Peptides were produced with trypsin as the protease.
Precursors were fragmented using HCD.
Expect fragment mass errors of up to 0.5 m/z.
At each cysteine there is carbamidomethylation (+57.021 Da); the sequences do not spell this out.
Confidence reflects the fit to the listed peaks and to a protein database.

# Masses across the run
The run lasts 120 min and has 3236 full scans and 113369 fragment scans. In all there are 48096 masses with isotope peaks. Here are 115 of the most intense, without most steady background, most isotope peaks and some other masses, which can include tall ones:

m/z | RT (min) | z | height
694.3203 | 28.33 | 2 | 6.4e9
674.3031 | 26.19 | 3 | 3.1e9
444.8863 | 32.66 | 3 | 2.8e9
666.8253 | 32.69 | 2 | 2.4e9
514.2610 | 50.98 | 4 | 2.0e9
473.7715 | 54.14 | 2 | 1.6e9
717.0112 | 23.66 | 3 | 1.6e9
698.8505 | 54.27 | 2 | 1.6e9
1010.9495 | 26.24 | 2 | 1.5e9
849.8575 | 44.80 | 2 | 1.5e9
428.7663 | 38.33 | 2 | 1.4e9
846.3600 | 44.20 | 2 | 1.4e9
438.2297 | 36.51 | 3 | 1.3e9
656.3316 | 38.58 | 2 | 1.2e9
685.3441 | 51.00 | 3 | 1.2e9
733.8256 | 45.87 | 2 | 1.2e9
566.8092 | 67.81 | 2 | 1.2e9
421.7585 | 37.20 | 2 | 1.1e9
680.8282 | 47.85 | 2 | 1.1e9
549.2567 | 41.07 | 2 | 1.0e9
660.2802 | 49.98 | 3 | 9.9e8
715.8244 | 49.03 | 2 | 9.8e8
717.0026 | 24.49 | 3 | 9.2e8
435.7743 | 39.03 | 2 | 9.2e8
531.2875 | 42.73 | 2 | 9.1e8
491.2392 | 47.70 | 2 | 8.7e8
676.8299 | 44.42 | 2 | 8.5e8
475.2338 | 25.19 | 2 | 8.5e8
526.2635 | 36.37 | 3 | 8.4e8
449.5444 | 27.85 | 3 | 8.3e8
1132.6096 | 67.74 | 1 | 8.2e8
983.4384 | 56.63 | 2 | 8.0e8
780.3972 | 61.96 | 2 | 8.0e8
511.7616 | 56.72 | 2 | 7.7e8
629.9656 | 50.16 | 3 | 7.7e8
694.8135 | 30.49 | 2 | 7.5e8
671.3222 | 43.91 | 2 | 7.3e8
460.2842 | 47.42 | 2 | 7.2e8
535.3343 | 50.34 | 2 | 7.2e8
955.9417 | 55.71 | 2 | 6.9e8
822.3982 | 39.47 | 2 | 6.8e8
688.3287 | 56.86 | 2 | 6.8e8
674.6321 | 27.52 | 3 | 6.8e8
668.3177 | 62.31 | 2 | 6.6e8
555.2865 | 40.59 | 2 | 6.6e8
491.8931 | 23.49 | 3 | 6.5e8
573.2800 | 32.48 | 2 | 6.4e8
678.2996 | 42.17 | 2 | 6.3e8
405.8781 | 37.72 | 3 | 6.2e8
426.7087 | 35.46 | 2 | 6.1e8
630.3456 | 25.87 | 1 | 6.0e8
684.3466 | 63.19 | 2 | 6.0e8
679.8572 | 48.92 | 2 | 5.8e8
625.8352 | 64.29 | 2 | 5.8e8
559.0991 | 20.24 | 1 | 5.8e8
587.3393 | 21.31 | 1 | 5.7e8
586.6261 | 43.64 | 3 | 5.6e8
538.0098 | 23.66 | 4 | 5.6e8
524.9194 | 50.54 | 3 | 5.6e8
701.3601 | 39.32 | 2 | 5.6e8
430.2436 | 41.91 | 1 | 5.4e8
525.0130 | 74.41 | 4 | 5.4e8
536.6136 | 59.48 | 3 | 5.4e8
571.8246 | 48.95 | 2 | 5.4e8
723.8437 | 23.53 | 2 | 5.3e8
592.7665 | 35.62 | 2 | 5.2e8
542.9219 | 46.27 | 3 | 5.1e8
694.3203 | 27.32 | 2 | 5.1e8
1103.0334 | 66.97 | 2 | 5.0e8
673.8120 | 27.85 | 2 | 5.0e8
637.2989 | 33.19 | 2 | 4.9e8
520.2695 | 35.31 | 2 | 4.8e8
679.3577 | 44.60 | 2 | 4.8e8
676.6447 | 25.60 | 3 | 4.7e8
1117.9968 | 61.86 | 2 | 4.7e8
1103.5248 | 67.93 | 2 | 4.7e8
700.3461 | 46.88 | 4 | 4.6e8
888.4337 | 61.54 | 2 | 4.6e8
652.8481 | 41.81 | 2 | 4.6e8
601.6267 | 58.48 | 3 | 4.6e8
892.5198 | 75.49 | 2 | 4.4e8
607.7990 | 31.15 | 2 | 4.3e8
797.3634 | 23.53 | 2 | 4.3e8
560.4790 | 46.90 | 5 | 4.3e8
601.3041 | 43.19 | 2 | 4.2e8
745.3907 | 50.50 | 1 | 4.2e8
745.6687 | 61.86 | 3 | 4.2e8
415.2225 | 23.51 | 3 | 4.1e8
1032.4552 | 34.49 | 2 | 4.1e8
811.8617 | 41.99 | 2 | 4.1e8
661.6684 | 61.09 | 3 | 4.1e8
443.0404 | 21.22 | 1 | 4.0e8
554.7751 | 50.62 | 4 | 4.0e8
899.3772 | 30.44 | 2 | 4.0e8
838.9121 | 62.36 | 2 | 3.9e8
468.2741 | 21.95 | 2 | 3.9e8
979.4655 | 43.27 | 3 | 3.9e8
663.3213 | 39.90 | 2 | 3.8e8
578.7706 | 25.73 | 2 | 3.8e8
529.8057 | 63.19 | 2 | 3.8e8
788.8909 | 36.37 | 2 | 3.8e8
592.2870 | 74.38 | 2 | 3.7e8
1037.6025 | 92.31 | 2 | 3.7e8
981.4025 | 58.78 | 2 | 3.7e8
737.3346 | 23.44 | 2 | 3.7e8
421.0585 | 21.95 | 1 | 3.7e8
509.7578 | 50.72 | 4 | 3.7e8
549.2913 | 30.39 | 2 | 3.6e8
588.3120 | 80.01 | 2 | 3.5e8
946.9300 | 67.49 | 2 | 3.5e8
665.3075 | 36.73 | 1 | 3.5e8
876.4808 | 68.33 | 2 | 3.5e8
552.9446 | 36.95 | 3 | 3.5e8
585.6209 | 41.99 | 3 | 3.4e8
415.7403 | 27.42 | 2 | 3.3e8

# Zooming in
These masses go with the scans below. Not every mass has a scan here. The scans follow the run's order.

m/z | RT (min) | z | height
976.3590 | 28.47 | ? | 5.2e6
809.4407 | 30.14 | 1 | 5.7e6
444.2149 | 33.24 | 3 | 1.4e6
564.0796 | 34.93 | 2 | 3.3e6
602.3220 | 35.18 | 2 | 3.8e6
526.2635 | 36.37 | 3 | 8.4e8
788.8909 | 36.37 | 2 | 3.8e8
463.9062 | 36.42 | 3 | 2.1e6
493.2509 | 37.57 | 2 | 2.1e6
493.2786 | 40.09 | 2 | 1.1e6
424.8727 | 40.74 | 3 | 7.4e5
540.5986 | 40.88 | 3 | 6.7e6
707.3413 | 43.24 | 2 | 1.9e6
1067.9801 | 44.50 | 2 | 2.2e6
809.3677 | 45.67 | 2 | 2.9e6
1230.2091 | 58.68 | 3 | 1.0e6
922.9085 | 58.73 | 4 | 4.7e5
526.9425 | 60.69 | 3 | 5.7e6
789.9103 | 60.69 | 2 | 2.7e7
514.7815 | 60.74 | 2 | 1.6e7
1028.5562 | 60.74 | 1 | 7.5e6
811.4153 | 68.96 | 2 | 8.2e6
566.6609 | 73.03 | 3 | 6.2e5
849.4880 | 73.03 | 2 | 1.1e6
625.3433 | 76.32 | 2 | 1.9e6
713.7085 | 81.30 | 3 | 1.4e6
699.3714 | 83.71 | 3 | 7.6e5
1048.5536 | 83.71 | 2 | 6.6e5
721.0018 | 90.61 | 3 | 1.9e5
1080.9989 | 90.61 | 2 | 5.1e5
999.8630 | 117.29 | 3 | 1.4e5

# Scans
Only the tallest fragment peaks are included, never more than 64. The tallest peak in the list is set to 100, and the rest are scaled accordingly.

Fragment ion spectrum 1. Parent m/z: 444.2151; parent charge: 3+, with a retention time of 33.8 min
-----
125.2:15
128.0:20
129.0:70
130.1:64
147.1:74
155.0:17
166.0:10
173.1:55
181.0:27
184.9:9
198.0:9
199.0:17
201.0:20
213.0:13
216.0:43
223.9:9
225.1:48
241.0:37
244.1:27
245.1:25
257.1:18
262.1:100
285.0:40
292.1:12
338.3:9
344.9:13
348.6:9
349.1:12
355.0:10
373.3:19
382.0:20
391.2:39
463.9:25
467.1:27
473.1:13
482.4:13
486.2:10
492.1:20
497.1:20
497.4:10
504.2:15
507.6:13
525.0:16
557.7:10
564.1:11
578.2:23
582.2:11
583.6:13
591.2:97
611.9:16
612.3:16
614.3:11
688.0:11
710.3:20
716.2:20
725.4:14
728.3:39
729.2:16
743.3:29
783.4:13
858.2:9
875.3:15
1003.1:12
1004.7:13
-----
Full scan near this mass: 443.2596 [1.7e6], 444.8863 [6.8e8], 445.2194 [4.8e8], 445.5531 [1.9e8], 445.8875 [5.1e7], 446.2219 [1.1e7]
ID: none found

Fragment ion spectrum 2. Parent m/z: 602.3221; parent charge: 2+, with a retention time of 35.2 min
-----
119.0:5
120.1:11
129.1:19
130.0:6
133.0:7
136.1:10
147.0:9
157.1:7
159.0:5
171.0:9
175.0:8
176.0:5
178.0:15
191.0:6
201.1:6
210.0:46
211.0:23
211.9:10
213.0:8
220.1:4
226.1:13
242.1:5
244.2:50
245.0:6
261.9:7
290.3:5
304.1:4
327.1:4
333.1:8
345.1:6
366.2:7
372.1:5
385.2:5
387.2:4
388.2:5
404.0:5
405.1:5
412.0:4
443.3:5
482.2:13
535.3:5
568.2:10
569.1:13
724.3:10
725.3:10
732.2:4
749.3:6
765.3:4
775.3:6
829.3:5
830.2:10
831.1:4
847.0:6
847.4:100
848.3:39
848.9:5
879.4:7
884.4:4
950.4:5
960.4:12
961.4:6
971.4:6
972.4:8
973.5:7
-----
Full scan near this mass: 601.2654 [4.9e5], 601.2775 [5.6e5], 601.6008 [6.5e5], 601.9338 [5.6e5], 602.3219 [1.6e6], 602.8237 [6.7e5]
ID: RPIDSYDIPK
Probability: 98%
Peak identities:
- b7, 847.4
- y2, 244.2
- b7 isotope, 848.3
- a1 or y1-H2O, 129.1
- a2 or y2-H2O, 226.1
- b4, 482.2
- b8, 960.4
- Imm-Y, 136.1
- b7-NH3, 830.2
- y1, 147.0
- b8 isotope, 961.4
- b7-H2O, 829.3
- y8, 950.4
- b7-NH3 isotope, 831.1

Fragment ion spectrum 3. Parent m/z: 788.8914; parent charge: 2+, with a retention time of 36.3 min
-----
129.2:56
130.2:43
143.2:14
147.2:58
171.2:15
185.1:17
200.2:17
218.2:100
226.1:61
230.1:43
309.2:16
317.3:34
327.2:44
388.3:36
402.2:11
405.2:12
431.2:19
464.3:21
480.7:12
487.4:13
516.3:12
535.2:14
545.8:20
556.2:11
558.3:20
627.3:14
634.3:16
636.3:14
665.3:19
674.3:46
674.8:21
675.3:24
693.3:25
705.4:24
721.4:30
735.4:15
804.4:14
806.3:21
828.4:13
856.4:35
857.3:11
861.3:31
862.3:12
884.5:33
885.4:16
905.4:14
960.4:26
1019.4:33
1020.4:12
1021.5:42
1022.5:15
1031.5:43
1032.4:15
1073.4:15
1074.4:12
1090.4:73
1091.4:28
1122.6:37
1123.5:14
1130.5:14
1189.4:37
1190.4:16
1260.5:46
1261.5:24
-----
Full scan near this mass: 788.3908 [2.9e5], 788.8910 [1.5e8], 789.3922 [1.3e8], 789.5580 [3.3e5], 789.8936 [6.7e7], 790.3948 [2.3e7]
ID: DNPQTHYYAVAVAK
Probability: 99%
Peak identities:
- y2, 218.2
- b9, 1090.4
- y1, 147.2
- b11, 1260.5
- y12^2, 674.3
- b3, 327.2
- b2, 230.1
- y9, 1021.5
- y10, 1122.6
- b10, 1189.4
- y4, 388.3
- b7, 856.4
- y3, 317.3
- y8, 884.5
- b8, 1019.4
- y7, 721.4
- b9 isotope, 1091.4
- b6, 693.3
- b11 isotope, 1261.5
- b9^2, 545.8
- y6, 558.3
- a6, 665.3
- y2-H2O, 200.2
- b10 isotope, 1190.4
- y8 isotope, 885.4
- b3-H2O, 309.2
- b9-NH3, 1073.4
- y9 isotope, 1022.5
- y10 isotope, 1123.5
- y5, 487.4
- a7, 828.4
- b8 isotope, 1020.4
- b9-NH3 isotope, 1074.4
- b7 isotope, 857.3
- b5, 556.2

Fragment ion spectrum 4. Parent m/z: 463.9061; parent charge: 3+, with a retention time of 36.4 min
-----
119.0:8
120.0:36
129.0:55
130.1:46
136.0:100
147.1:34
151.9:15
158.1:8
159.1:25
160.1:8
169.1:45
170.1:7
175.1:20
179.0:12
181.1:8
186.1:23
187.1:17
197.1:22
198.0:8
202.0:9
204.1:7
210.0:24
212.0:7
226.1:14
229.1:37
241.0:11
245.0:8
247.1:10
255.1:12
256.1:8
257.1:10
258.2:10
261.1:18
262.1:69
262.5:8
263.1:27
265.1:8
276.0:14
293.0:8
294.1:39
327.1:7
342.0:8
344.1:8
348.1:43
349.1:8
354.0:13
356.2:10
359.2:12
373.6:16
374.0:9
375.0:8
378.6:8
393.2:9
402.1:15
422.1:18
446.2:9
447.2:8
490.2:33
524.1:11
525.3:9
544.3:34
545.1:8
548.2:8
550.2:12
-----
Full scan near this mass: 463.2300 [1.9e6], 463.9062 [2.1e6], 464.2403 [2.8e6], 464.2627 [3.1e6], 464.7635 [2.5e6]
ID: YKVEYYPVSGGK
Probability: 95%
Peak identities:
- Imm-Y, 136.0
- y1-H2O, 129.0
- y4, 348.1
- y6, 544.3
- y1, 147.1
- y2-H2O, 186.1
- y3, 261.1
- y6 isotope, 545.1
- y2, 204.1

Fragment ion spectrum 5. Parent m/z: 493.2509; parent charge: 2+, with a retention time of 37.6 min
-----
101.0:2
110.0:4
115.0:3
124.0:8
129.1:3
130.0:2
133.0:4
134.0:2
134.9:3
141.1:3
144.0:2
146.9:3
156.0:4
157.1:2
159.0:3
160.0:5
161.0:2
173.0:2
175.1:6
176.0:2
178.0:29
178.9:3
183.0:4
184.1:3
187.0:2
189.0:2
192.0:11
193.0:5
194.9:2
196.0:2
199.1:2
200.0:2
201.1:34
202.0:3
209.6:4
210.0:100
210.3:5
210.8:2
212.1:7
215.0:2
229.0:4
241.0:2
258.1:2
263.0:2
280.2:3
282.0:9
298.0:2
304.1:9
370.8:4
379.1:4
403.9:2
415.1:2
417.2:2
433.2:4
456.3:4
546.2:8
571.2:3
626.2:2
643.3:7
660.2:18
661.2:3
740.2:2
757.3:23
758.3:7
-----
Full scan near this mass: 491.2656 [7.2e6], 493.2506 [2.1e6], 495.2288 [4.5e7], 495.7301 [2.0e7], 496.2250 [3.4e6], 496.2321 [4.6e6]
ID: DLPNIEER
Probability: 99%
Peak identities:
- a2, 201.1
- y6, 757.3
- y5, 660.2
- y2, 304.1
- y4, 546.2
- y5-NH3, 643.3
- y6 isotope, 758.3
- y1, 175.1
- y3, 433.2
- b2, 229.0
- y5 isotope, 661.2

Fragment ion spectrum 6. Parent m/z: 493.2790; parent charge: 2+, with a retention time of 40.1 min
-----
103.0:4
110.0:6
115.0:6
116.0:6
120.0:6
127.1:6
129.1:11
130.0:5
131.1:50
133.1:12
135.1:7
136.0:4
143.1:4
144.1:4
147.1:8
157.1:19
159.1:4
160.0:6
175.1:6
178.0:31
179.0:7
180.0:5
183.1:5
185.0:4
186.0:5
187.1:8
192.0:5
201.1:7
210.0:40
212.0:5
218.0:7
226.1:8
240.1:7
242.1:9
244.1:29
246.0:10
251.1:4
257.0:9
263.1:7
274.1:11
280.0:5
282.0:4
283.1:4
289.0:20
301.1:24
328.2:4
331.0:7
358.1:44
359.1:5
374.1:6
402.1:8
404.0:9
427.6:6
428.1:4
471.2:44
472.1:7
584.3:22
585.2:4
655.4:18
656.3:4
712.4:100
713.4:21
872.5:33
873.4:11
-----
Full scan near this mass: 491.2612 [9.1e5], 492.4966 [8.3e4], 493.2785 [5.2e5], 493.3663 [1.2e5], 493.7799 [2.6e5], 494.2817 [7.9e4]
ID: LCGAILGGPK
Probability: 99%
Peak identities:
- y8, 712.4
- y5, 471.2
- y4, 358.1
- y9, 872.5
- y2, 244.1
- y3, 301.1
- y6, 584.3
- y8 isotope, 713.4
- y7, 655.4
- y1-H2O, 129.1
- b2, 274.1
- y9 isotope, 873.4
- a2, 246.0
- b2-NH3, 257.0
- y2-H2O, 226.1
- y1, 147.1
- b4, 402.1
- y5 isotope, 472.1
- a4, 374.1
- y4 isotope, 359.1
- y7^2, 328.2
- y7 isotope, 656.3
- y3-H2O, 283.1
- y6 isotope, 585.2

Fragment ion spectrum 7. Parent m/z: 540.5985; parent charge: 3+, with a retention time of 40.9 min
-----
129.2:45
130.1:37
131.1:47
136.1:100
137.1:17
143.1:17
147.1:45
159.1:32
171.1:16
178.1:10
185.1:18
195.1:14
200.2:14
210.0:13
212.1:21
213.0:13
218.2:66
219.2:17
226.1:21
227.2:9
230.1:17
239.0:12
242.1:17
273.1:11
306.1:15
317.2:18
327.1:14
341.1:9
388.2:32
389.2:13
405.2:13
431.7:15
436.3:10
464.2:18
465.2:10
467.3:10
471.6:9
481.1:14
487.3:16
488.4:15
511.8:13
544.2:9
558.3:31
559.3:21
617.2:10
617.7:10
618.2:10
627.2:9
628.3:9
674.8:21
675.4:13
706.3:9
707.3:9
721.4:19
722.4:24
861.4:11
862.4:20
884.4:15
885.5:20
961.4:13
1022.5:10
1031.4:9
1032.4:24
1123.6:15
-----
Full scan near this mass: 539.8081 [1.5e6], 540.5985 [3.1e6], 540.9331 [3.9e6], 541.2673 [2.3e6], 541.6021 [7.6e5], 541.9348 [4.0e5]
Relative to scan 3, this peptide measures about 43.01 Da heavier. The peaks in common include scan 3's y1, y2, y3, y4, y5, y6, y7 and y8. Shifted by that mass: that scan's b2 to 273.1.
ID: [Carbamyl]-DNPQTHYYAVAVAK
Probability: 65%
Peak identities:
- Imm-Y, 136.1
- y2, 218.2
- a1, 131.1
- y1-H2O, 129.2
- y1, 147.1
- y4, 388.2
- b1, 159.1
- y6, 558.3
- y7, 721.4
- y3, 317.2
- y5, 487.3
- y8, 884.4
- y2-H2O, 200.2
- b4-NH3, 481.1
- b2, 273.1

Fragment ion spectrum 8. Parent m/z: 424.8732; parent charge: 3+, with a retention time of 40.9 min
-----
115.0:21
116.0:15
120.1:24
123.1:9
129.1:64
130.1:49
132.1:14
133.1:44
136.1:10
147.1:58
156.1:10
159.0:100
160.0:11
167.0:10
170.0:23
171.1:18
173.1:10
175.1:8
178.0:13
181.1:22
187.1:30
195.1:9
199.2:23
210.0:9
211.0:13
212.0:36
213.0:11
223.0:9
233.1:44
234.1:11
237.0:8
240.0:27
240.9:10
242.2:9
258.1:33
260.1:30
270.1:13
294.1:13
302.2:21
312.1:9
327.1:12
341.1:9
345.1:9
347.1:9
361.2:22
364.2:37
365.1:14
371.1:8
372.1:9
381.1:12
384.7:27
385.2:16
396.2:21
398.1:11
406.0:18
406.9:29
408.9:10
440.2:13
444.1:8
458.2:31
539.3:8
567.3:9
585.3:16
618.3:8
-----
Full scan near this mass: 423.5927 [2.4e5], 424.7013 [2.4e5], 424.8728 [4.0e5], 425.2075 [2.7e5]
ID: EQWPNCPTIK
Probability: 98%
Peak identities:
- Imm-W, 159.0
- y1-H2O, 129.1
- y1, 147.1
- b2, 258.1
- y4, 458.2
- y2, 260.1
- y3, 361.2
- y4-H2O, 440.2
- b3, 444.1
- y5, 618.3

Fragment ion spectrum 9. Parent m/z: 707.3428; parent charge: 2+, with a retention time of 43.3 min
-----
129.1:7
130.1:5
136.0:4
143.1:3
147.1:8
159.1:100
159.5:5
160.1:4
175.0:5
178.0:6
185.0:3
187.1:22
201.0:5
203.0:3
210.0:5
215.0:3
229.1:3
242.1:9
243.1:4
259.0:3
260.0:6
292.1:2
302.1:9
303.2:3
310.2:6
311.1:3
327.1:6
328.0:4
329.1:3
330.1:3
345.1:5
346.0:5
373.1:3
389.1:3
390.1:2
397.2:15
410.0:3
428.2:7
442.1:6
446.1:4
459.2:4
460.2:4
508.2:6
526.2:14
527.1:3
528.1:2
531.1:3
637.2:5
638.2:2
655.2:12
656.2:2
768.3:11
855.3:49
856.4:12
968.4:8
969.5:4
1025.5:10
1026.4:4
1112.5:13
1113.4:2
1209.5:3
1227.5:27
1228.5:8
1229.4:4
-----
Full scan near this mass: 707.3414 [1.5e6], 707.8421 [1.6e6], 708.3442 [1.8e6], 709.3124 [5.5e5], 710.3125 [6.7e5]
ID: SVDSGISLEESYK
Probability: 99%
Peak identities:
- a2, 159.1
- y7, 855.3
- y11, 1227.5
- b2, 187.1
- y3, 397.2
- y4, 526.2
- y10, 1112.5
- y5, 655.2
- y7 isotope, 856.4
- y6, 768.3
- y9, 1025.5
- b3, 302.1
- y11 isotope, 1228.5
- y1, 147.1
- y8, 968.4
- y1-H2O, 129.1
- y4-H2O, 508.2
- y2, 310.2
- y5-H2O, 637.2
- Imm-Y, 136.0
- y8 isotope, 969.5
- y9 isotope, 1026.4
- b5, 446.1
- y11-H2O, 1209.5
- y4 isotope, 527.1
- b4, 389.1
- y10 isotope, 1113.4
- y5 isotope, 656.2
- y2-H2O, 292.1

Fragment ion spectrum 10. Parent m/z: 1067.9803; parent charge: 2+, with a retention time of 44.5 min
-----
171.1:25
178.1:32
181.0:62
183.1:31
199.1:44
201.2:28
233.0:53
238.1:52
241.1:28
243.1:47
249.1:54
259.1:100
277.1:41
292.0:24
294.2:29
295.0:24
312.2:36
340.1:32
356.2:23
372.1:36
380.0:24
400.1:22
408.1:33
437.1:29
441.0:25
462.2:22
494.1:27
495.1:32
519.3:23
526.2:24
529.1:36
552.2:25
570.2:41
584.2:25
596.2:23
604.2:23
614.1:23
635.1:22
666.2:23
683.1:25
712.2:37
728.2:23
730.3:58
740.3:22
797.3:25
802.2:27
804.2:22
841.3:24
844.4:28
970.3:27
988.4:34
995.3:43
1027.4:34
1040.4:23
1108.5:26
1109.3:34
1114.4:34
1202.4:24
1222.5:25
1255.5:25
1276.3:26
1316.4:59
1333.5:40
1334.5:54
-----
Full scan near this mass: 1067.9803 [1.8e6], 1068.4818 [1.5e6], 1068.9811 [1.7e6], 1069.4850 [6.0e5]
ID: LYQGGPGGGGGSGSSGGPTIEEVD
Probability: 90%
Peak identities:
- b2-H2O, 259.1
- b17-NH3, 1316.4
- b8, 730.3
- a2, 249.1
- y2, 233.0
- b2, 277.1
- b17, 1333.5
- b8-H2O, 712.2
- b13-H2O, 1027.4
- b14-H2O, 1114.4
- b12, 988.4
- b10, 844.4
- b12-H2O, 970.3
- y7, 802.2
- b15-NH3, 1202.4
- y8-H2O, 841.3
- b5, 519.3
- y5, 604.2
- b4, 462.2

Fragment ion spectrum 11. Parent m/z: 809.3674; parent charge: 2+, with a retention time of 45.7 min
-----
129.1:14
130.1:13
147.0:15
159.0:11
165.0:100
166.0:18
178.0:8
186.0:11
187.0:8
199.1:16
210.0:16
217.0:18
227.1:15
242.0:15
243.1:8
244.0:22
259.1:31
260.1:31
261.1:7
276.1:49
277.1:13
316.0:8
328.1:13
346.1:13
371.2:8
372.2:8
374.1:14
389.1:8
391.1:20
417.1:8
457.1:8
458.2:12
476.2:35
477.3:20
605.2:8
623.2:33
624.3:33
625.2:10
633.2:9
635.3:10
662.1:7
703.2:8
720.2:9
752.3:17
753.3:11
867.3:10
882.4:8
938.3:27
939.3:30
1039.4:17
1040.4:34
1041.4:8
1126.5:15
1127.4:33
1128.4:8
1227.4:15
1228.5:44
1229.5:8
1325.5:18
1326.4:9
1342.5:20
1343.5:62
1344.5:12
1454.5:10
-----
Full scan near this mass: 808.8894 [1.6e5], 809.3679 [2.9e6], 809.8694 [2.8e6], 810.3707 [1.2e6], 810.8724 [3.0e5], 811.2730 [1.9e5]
ID: FQDTSTGEEFSELK
Probability: 99%
Peak identities:
- b2, 276.1
- y4, 476.2
- y5, 623.2
- y2, 260.1
- b2-NH3, 259.1
- y8, 938.3
- y12, 1342.5
- b3, 391.1
- y12-NH3, 1325.5
- y9, 1039.4
- y6, 752.3
- y10, 1126.5
- y2-H2O, 242.0
- y1, 147.0
- y11, 1227.4
- b3-NH3, 374.1
- y1-H2O, 129.1
- y4-H2O, 458.2
- b13-NH3, 1454.5
- b7-NH3, 720.2
- y12-NH3 isotope, 1326.4
- y5-H2O or y11-H2O^2, 605.2
- y3, 389.1
- y3-NH3, 372.2
- y3-H2O, 371.2
- b6-H2O, 662.1

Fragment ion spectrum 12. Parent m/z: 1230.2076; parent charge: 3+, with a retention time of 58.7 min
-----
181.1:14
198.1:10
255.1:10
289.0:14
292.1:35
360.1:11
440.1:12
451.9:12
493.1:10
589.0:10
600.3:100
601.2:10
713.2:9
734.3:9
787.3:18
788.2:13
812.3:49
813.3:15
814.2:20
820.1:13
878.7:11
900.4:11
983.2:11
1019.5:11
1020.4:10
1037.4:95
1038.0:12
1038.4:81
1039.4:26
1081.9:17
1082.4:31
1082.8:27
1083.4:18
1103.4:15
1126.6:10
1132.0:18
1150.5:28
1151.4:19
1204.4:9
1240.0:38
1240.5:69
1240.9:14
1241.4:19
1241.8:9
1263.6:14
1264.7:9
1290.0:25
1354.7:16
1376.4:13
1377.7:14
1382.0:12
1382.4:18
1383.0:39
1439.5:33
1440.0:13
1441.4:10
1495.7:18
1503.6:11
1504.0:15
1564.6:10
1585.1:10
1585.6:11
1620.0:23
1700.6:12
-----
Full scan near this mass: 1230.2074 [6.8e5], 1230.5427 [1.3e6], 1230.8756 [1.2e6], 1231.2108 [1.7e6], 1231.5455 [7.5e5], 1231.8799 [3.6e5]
ID: YQCACQDGQVGCVPRCEEDLLLPQPDCPAPR
Probability: 99%
Peak identities:
- y5, 600.3
- y9, 1037.4
- y21^2, 1240.5
- y7, 812.3
- b2, 292.1
- y18^2, 1082.4
- y10, 1150.5
- y22^2, 1290.0
- y10 isotope, 1151.4
- y24^2, 1382.4
- y19^2, 1132.0
- y7 isotope, 813.3
- y26^2, 1504.0
- y11, 1263.6
- y25^2, 1440.0
- y4, 440.1
- b29-NH3^2 or b29-H2O^2, 1700.6
- y9-H2O, 1019.5
- b8, 983.2
- y5 isotope, 601.2
- y2-NH3, 255.1
- b20-H2O^2, 1204.4
- y11 isotope, 1264.7

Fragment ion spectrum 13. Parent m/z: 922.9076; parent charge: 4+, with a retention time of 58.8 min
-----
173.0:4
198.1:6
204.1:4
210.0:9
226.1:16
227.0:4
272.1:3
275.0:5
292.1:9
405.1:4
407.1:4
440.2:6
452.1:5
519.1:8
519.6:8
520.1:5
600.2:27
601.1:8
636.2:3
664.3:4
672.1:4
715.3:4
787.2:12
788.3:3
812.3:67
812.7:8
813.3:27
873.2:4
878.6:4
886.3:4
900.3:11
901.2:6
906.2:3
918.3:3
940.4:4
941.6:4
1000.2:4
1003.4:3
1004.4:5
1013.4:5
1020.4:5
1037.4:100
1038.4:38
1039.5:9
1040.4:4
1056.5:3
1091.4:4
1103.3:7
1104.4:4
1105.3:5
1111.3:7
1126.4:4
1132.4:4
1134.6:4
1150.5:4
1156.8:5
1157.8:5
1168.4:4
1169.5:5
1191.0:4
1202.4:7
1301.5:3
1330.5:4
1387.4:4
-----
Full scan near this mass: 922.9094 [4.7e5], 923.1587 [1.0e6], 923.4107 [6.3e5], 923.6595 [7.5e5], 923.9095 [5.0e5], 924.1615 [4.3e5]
Same neutral mass as scan 12, at another charge and at about the same time. The peaks in common include scan 12's b2, y4, y5, y7, y9 and y10.
ID: YQCACQDGQVGCVPRCEEDLLLPQPDCPAPR
Probability: 90%
Peak identities:
- y9, 1037.4
- y7, 812.3
- y9 isotope, 1038.4
- y5, 600.2
- b2, 292.1
- y5 isotope, 601.1
- y9^2, 519.1
- b9, 1111.3
- y4, 440.2
- b19^2, 1156.8
- y9-NH3, 1020.4
- b3, 452.1
- b2-NH3, 275.0
- y6, 715.3
- y8, 940.4
- y10, 1150.5
- y2, 272.1

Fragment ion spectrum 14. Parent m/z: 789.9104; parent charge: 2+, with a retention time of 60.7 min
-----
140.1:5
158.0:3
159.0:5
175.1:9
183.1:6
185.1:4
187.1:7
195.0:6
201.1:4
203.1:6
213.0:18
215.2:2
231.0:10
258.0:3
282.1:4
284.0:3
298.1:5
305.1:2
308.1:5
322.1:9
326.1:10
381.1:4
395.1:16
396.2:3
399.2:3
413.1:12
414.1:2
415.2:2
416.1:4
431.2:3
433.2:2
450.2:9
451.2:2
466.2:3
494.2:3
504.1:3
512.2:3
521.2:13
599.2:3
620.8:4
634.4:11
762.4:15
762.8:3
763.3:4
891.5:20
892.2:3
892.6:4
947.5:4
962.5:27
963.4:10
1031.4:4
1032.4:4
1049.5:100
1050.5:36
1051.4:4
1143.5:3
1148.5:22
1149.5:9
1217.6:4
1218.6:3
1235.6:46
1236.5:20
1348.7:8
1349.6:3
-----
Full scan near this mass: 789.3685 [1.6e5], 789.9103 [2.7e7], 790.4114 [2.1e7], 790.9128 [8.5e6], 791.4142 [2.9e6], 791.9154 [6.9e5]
ID: ETISVSAEQLAQFR
Probability: 99%
Peak identities:
- y9, 1049.5
- y11, 1235.6
- y9 isotope, 1050.5
- y8, 962.5
- y10, 1148.5
- y11 isotope, 1236.5
- y7, 891.5
- b2-H2O, 213.0
- y6, 762.4
- y4, 521.2
- b4-H2O, 413.1
- y5, 634.4
- b3-H2O, 326.1
- y8 isotope, 963.4
- b2, 231.0
- y1, 175.1
- y3, 450.2
- y10 isotope, 1149.5
- y2, 322.1
- y12, 1348.7
- a2, 203.1
- y9-H2O, 1031.4
- y11-H2O, 1217.6
- b4, 431.2
- y1-NH3, 158.0
- b5-H2O, 512.2
- b6-H2O, 599.2
- y4-NH3, 504.1
- y12 isotope, 1349.6
- y3-NH3, 433.2
- y2-NH3, 305.1
- y3 isotope, 451.2

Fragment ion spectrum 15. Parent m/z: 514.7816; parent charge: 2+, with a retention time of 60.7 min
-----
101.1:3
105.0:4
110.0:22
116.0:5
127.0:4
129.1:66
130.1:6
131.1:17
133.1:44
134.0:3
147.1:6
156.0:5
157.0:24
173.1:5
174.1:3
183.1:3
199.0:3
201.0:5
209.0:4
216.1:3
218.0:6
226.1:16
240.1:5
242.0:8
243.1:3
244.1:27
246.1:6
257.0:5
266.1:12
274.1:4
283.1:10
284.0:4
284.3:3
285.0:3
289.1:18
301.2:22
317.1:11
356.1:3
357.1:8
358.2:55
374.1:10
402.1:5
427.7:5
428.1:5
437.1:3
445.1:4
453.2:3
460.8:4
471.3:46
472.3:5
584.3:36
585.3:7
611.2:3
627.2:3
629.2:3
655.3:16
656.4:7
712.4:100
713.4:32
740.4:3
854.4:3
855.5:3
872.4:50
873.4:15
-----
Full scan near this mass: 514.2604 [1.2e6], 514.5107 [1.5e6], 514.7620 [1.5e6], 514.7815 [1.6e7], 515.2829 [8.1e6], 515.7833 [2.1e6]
Compared with scan 6, the neutral mass is about 43.01 Da heavier. The peaks in common include that scan's y2, y3, y4, y5, y6, y7, y8 and y9. Shifted by that mass: that scan's b2 to 317.1, b4 to 445.1.
ID: [Carbamyl]-LCGAILGGPK
Probability: 85%
Peak identities:
- y8, 712.4
- a1, 129.1
- y4, 358.2
- y9, 872.4
- y5, 471.3
- y6, 584.3
- y8 isotope, 713.4
- y2, 244.1
- b1, 157.0
- y3, 301.2
- a2, 289.1
- y7, 655.3
- y2-H2O, 226.1
- y9 isotope, 873.4
- b2, 317.1
- b3, 374.1
- y3-H2O, 283.1
- b3-NH3 or y8^2, 357.1
- y6 isotope, 585.3
- y7 isotope, 656.4
- y1, 147.1
- y5 isotope, 472.3
- b4, 445.1
- y9-NH3, 855.5
- y5-H2O, 453.2
- b3-H2O, 356.1

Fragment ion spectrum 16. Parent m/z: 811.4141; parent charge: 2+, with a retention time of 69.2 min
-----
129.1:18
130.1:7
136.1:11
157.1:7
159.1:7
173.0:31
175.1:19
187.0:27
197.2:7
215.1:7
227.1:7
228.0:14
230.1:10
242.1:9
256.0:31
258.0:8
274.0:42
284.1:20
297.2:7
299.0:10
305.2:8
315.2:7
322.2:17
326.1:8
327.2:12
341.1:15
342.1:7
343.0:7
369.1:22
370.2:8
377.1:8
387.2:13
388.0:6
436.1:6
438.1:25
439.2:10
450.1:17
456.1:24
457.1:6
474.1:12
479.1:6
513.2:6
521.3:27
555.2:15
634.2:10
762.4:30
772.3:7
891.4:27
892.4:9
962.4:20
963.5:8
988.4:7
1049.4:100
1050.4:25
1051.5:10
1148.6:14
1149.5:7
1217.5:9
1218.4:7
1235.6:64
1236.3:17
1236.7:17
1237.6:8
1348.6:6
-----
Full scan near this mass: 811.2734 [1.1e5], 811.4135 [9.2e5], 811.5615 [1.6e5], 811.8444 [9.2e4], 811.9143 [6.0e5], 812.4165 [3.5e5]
Relative to scan 14, this peptide measures about 43.01 Da heavier. The peaks in common include that scan's y5, y6, y7, y8, y9, y10, y11 and y12. Moved by the same mass: scan 14's b2 to 274.0, b4 to 474.1.
ID: [Carbamyl]-ETISVSAEQLAQFR
Probability: 85%
Peak identities:
- y9, 1049.4
- y11, 1235.6
- b2, 274.0
- b1, 173.0
- b2-H2O, 256.0
- y6, 762.4
- y4, 521.3
- y7, 891.4
- y9 isotope, 1050.4
- b4-H2O, 456.1
- b3-H2O, 369.1
- y8, 962.4
- y1, 175.1
- y3, 450.1
- y2, 322.2
- b5-H2O, 555.2
- y10, 1148.6
- b3, 387.2
- b4, 474.1
- y5, 634.2
- y11-H2O, 1217.5
- y7 isotope, 892.4
- y2-NH3, 305.2
- b3-H2O isotope, 370.2
- y8 isotope, 963.5
- y11-H2O isotope, 1218.4
- b9, 988.4
- y10 isotope, 1149.5
- y1-H2O, 157.1
- b4-H2O isotope, 457.1
- y12, 1348.6

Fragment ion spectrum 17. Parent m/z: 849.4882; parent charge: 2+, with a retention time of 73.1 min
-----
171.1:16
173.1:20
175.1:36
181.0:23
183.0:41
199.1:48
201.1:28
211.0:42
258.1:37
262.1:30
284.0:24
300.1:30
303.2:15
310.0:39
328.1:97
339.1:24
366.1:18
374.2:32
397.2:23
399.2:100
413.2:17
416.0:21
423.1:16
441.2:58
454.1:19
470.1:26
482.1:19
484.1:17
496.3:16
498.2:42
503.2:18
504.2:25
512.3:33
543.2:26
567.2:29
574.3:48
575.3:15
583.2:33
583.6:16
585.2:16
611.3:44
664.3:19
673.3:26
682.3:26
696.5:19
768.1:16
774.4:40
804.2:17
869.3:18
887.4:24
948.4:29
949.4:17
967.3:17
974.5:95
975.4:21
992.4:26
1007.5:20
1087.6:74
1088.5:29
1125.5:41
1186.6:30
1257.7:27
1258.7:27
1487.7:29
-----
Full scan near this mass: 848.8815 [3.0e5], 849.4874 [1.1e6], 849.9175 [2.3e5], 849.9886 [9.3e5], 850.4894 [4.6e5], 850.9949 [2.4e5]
ID: LPTEAVLSLTVAEVQK
Probability: 99%
Peak identities:
- y9, 974.5
- y10, 1087.6
- b4, 441.2
- y5, 574.3
- b6, 611.3
- b2, 211.0
- a2, 183.0
- y7, 774.4
- y2-NH3, 258.1
- b5, 512.3
- y3, 374.2
- y11, 1186.6
- y14, 1487.7
- y10 isotope, 1088.5
- y12, 1257.7
- y12 isotope, 1258.7
- y6, 673.3
- y8, 887.4
- a3, 284.0
- y9 isotope, 975.4
- b10-H2O, 1007.5
- a7, 696.5
- y4, 503.2
- a4, 413.2
- a5, 484.1
- b4-H2O, 423.1
- y5 isotope, 575.3

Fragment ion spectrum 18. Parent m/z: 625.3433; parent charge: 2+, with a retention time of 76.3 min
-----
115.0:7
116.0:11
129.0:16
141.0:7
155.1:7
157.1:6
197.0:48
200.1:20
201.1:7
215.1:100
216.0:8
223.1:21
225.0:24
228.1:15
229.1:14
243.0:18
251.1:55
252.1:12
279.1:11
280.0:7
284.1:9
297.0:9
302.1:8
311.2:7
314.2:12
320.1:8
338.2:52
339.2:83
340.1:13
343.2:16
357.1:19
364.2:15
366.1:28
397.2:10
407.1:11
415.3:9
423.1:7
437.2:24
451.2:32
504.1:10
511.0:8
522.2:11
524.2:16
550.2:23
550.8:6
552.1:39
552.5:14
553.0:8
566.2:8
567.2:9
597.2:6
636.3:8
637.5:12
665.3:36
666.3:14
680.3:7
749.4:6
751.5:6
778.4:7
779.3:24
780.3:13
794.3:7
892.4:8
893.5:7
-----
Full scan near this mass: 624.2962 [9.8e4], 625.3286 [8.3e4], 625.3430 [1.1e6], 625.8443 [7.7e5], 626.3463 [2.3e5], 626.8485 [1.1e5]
ID: ELNLDVSIHLP
Probability: 99%
Peak identities:
- a2, 215.1
- b3-H2O, 339.2
- y6, 665.3
- y3, 366.1
- b2-H2O, 225.0
- b3, 357.1
- b2, 243.0
- y6 isotope, 666.3
- y2, 229.1
- y1, 116.0
- b5-H2O, 567.2
- y5, 566.2

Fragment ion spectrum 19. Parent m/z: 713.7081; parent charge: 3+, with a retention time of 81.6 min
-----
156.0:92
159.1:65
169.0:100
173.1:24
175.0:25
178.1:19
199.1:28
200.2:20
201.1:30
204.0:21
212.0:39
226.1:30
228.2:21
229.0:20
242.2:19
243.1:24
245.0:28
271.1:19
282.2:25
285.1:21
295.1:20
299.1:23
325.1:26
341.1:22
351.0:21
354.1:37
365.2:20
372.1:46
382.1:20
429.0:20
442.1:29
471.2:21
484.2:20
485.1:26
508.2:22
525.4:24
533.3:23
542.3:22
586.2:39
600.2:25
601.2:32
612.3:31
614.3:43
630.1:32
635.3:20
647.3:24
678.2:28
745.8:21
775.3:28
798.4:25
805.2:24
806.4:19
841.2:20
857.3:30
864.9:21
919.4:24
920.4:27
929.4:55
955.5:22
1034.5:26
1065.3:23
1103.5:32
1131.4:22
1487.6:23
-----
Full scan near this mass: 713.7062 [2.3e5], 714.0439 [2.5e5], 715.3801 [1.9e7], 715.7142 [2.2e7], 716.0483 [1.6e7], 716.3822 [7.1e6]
ID: APLPNLEALHQVEIELSEH
Probability: 99%
Peak identities:
- b2, 169.0
- y1, 156.0
- y16^2, 929.4
- y3, 372.1
- y5, 614.3
- y3-H2O, 354.1
- y16-H2O^2, 920.4
- y4, 485.1
- y18^2, 1034.5
- b3, 282.2
- b9, 919.4
- y4^2, 243.1
- y9-H2O^2, 533.3
- y8, 955.5
- y9^2, 542.3
- y2, 285.1

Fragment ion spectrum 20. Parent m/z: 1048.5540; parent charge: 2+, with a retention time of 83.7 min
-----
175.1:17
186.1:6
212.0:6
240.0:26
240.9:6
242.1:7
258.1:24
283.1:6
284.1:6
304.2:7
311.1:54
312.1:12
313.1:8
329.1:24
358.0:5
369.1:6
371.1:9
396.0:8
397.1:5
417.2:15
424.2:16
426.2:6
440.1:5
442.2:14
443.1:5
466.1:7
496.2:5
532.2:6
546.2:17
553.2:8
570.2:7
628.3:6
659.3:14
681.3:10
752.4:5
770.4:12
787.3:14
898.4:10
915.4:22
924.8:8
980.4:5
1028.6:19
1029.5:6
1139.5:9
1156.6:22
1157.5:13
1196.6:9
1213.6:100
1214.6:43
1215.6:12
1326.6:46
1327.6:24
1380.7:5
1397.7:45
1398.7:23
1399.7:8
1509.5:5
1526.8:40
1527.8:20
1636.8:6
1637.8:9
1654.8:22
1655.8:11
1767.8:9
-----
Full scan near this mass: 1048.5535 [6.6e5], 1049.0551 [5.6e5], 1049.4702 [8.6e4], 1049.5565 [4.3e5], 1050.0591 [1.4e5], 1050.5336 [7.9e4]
ID: EQALQEALGQLQQLELER
Probability: 99%
Peak identities:
- y10, 1213.6
- b3-H2O, 311.1
- y11, 1326.6
- y12, 1397.7
- y10 isotope, 1214.6
- y13, 1526.8
- b2-H2O, 240.0
- b2, 258.1
- b3, 329.1
- y11 isotope, 1327.6
- y12 isotope, 1398.7
- y7, 915.4
- y9, 1156.6
- y14, 1654.8
- y13 isotope, 1527.8
- y8, 1028.6
- y4, 546.2
- y1, 175.1
- b4-H2O, 424.2
- y3, 417.2
- b4, 442.2
- y5, 659.3
- y6, 787.3
- y9 isotope, 1157.5
- b7, 770.4
- y14 isotope, 1655.8
- y7-NH3, 898.4
- b6-H2O, 681.3
- y15, 1767.8
- y10-NH3, 1196.6
- y9-NH3, 1139.5
- y14-NH3, 1637.8
- b5-NH3, 553.2
- y2, 304.2
- b5, 570.2
- y14-H2O, 1636.8
- y8 isotope, 1029.5
- b7-H2O, 752.4
- b4 isotope, 443.1
- y12-NH3, 1380.7

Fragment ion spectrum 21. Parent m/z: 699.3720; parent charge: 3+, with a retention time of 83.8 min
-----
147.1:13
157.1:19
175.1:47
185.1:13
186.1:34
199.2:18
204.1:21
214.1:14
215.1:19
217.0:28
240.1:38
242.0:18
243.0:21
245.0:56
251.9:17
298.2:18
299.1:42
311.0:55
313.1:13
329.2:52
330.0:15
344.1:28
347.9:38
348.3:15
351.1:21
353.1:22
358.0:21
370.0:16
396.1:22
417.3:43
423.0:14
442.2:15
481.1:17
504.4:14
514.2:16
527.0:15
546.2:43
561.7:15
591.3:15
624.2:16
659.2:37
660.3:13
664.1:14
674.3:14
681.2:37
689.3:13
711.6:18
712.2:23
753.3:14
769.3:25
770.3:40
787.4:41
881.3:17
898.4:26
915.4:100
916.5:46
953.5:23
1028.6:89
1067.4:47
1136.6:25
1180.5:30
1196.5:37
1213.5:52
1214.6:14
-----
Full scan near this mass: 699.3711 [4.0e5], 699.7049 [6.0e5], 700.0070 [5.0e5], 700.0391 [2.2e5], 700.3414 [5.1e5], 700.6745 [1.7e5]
The same neutral mass as scan 20, at another charge and at about the same time. Recurring here: scan 20's y1, y3, y4, y5, y6, y7, y8 and y10.
ID: EQALQEALGQLQQLELER
Probability: 99%
Peak identities:
- y7, 915.4
- y8, 1028.6
- b3-H2O, 311.0
- b3, 329.2
- y10, 1213.5
- y1, 175.1
- y7 isotope, 916.5
- y3, 417.3
- y4, 546.2
- y6, 787.4
- b7, 770.3
- b2-H2O, 240.1
- b6-H2O, 681.2
- y5, 659.2
- y7-NH3, 898.4
- y6-H2O, 769.3
- b4, 442.2
- b11^2, 591.3
- y10 isotope, 1214.6
- b7-NH3, 753.3
- y11^2, 664.1
- y5 isotope, 660.3

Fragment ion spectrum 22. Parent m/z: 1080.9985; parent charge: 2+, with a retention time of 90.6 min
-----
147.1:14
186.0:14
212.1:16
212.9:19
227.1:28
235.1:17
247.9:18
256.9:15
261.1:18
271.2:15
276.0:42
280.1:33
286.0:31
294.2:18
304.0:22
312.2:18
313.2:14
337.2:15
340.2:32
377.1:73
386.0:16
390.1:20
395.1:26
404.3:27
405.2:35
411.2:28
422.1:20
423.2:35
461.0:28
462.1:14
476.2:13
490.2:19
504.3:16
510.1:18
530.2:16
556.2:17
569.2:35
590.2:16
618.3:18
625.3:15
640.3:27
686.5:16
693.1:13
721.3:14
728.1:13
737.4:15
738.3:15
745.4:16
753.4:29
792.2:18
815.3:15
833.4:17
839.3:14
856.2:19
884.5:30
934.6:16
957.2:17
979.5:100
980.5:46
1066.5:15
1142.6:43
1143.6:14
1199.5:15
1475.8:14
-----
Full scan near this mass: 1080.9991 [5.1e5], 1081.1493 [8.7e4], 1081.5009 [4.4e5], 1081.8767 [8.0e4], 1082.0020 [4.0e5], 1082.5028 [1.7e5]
ID: FSCFQWYYPELAFQFK
Probability: 99%
Peak identities:
- y8, 979.5
- b3-H2O, 377.1
- y8 isotope, 980.5
- y9, 1142.6
- y2-H2O, 276.0
- y4, 569.2
- y6, 753.4
- y3-H2O, 404.3
- y5, 640.3
- b3, 395.1
- y3, 422.1
- b6, 856.2
- y8^2, 490.2
- y2, 294.2
- b2, 235.1
- y1, 147.1
- b6-NH3, 839.3
- y9 isotope, 1143.6

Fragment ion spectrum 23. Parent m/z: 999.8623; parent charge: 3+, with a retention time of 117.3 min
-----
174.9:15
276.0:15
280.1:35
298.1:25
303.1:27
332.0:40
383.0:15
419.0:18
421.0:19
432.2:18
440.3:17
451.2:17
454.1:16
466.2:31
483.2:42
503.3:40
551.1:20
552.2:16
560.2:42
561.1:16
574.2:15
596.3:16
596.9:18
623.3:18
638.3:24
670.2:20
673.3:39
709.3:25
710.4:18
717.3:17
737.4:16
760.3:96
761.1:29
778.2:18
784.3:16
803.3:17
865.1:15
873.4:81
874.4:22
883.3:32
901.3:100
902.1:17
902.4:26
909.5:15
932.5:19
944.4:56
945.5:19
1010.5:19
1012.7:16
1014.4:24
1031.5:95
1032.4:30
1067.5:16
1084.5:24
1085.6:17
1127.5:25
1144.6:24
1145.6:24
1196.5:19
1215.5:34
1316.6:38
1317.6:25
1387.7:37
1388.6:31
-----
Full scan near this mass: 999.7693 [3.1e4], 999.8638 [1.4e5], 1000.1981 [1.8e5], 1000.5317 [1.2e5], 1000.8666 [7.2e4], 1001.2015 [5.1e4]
ID: SGESPT[Formyl]TNVLLSPLSVATALSALSLGAEQR
Probability: 25%
Alternative assignments: SGESPTT[Formyl]NVLLSPLSVATALSALSLGAEQR [25%]; SGES[Formyl]PTTNVLLSPLSVATALSALSLGAEQR [20%]; S[Formyl]GESPTTNVLLSPLSVATALSALSLGAEQR [20%]
Peak identities (best match):
- b9, 901.3
- y7, 760.3
- y10, 1031.5
- y8, 873.4
- y9, 944.4
- y5, 560.2
- y4, 503.3
- y6, 673.3
- y13, 1316.6
- y14, 1387.7
- y12, 1215.5
- y14 isotope, 1388.6
- y10 isotope, 1032.4
- y2, 303.1
- b11, 1127.5
- y13 isotope, 1317.6
- y11, 1144.6
- b10, 1014.4
- y8 isotope, 874.4
- b7-H2O, 670.2
- b12-H2O, 1196.5
- y9 isotope, 945.5
- y3, 432.2
- b8-H2O, 784.3
- y5 isotope, 561.1

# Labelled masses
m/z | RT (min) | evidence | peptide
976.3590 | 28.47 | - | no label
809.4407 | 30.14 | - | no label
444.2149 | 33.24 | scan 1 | no label
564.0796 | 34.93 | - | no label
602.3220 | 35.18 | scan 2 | RPIDSYDIPK
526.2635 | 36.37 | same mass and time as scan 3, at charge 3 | DNPQTHYYAVAVAK
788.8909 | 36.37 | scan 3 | DNPQTHYYAVAVAK
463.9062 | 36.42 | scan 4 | YKVEYYPVSGGK
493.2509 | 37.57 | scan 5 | DLPNIEER
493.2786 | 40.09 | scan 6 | LCGAILGGPK
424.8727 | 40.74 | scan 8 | EQWPNCPTIK
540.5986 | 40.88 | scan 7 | [Carbamyl]-DNPQTHYYAVAVAK (uncertain)
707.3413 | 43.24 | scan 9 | SVDSGISLEESYK
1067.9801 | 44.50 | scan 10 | LYQGGPGGGGGSGSSGGPTIEEVD
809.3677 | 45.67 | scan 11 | FQDTSTGEEFSELK
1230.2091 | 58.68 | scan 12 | YQCACQDGQVGCVPRCEEDLLLPQPDCPAPR
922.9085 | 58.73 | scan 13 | YQCACQDGQVGCVPRCEEDLLLPQPDCPAPR
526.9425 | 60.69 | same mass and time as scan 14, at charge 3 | ETISVSAEQLAQFR
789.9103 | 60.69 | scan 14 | ETISVSAEQLAQFR
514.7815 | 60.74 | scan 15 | [Carbamyl]-LCGAILGGPK
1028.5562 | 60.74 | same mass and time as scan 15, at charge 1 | [Carbamyl]-LCGAILGGPK
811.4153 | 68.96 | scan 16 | [Carbamyl]-ETISVSAEQLAQFR
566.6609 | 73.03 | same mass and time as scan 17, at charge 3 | LPTEAVLSLTVAEVQK
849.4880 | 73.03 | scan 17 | LPTEAVLSLTVAEVQK
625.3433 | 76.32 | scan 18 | ELNLDVSIHLP
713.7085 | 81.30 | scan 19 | APLPNLEALHQVEIELSEH
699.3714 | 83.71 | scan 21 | EQALQEALGQLQQLELER
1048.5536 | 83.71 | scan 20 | EQALQEALGQLQQLELER
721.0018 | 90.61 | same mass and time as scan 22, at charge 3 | FSCFQWYYPELAFQFK
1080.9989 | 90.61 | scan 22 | FSCFQWYYPELAFQFK
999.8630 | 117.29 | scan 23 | SGESPT[Formyl]TNVLLSPLSVATALSALSLGAEQR (site uncertain)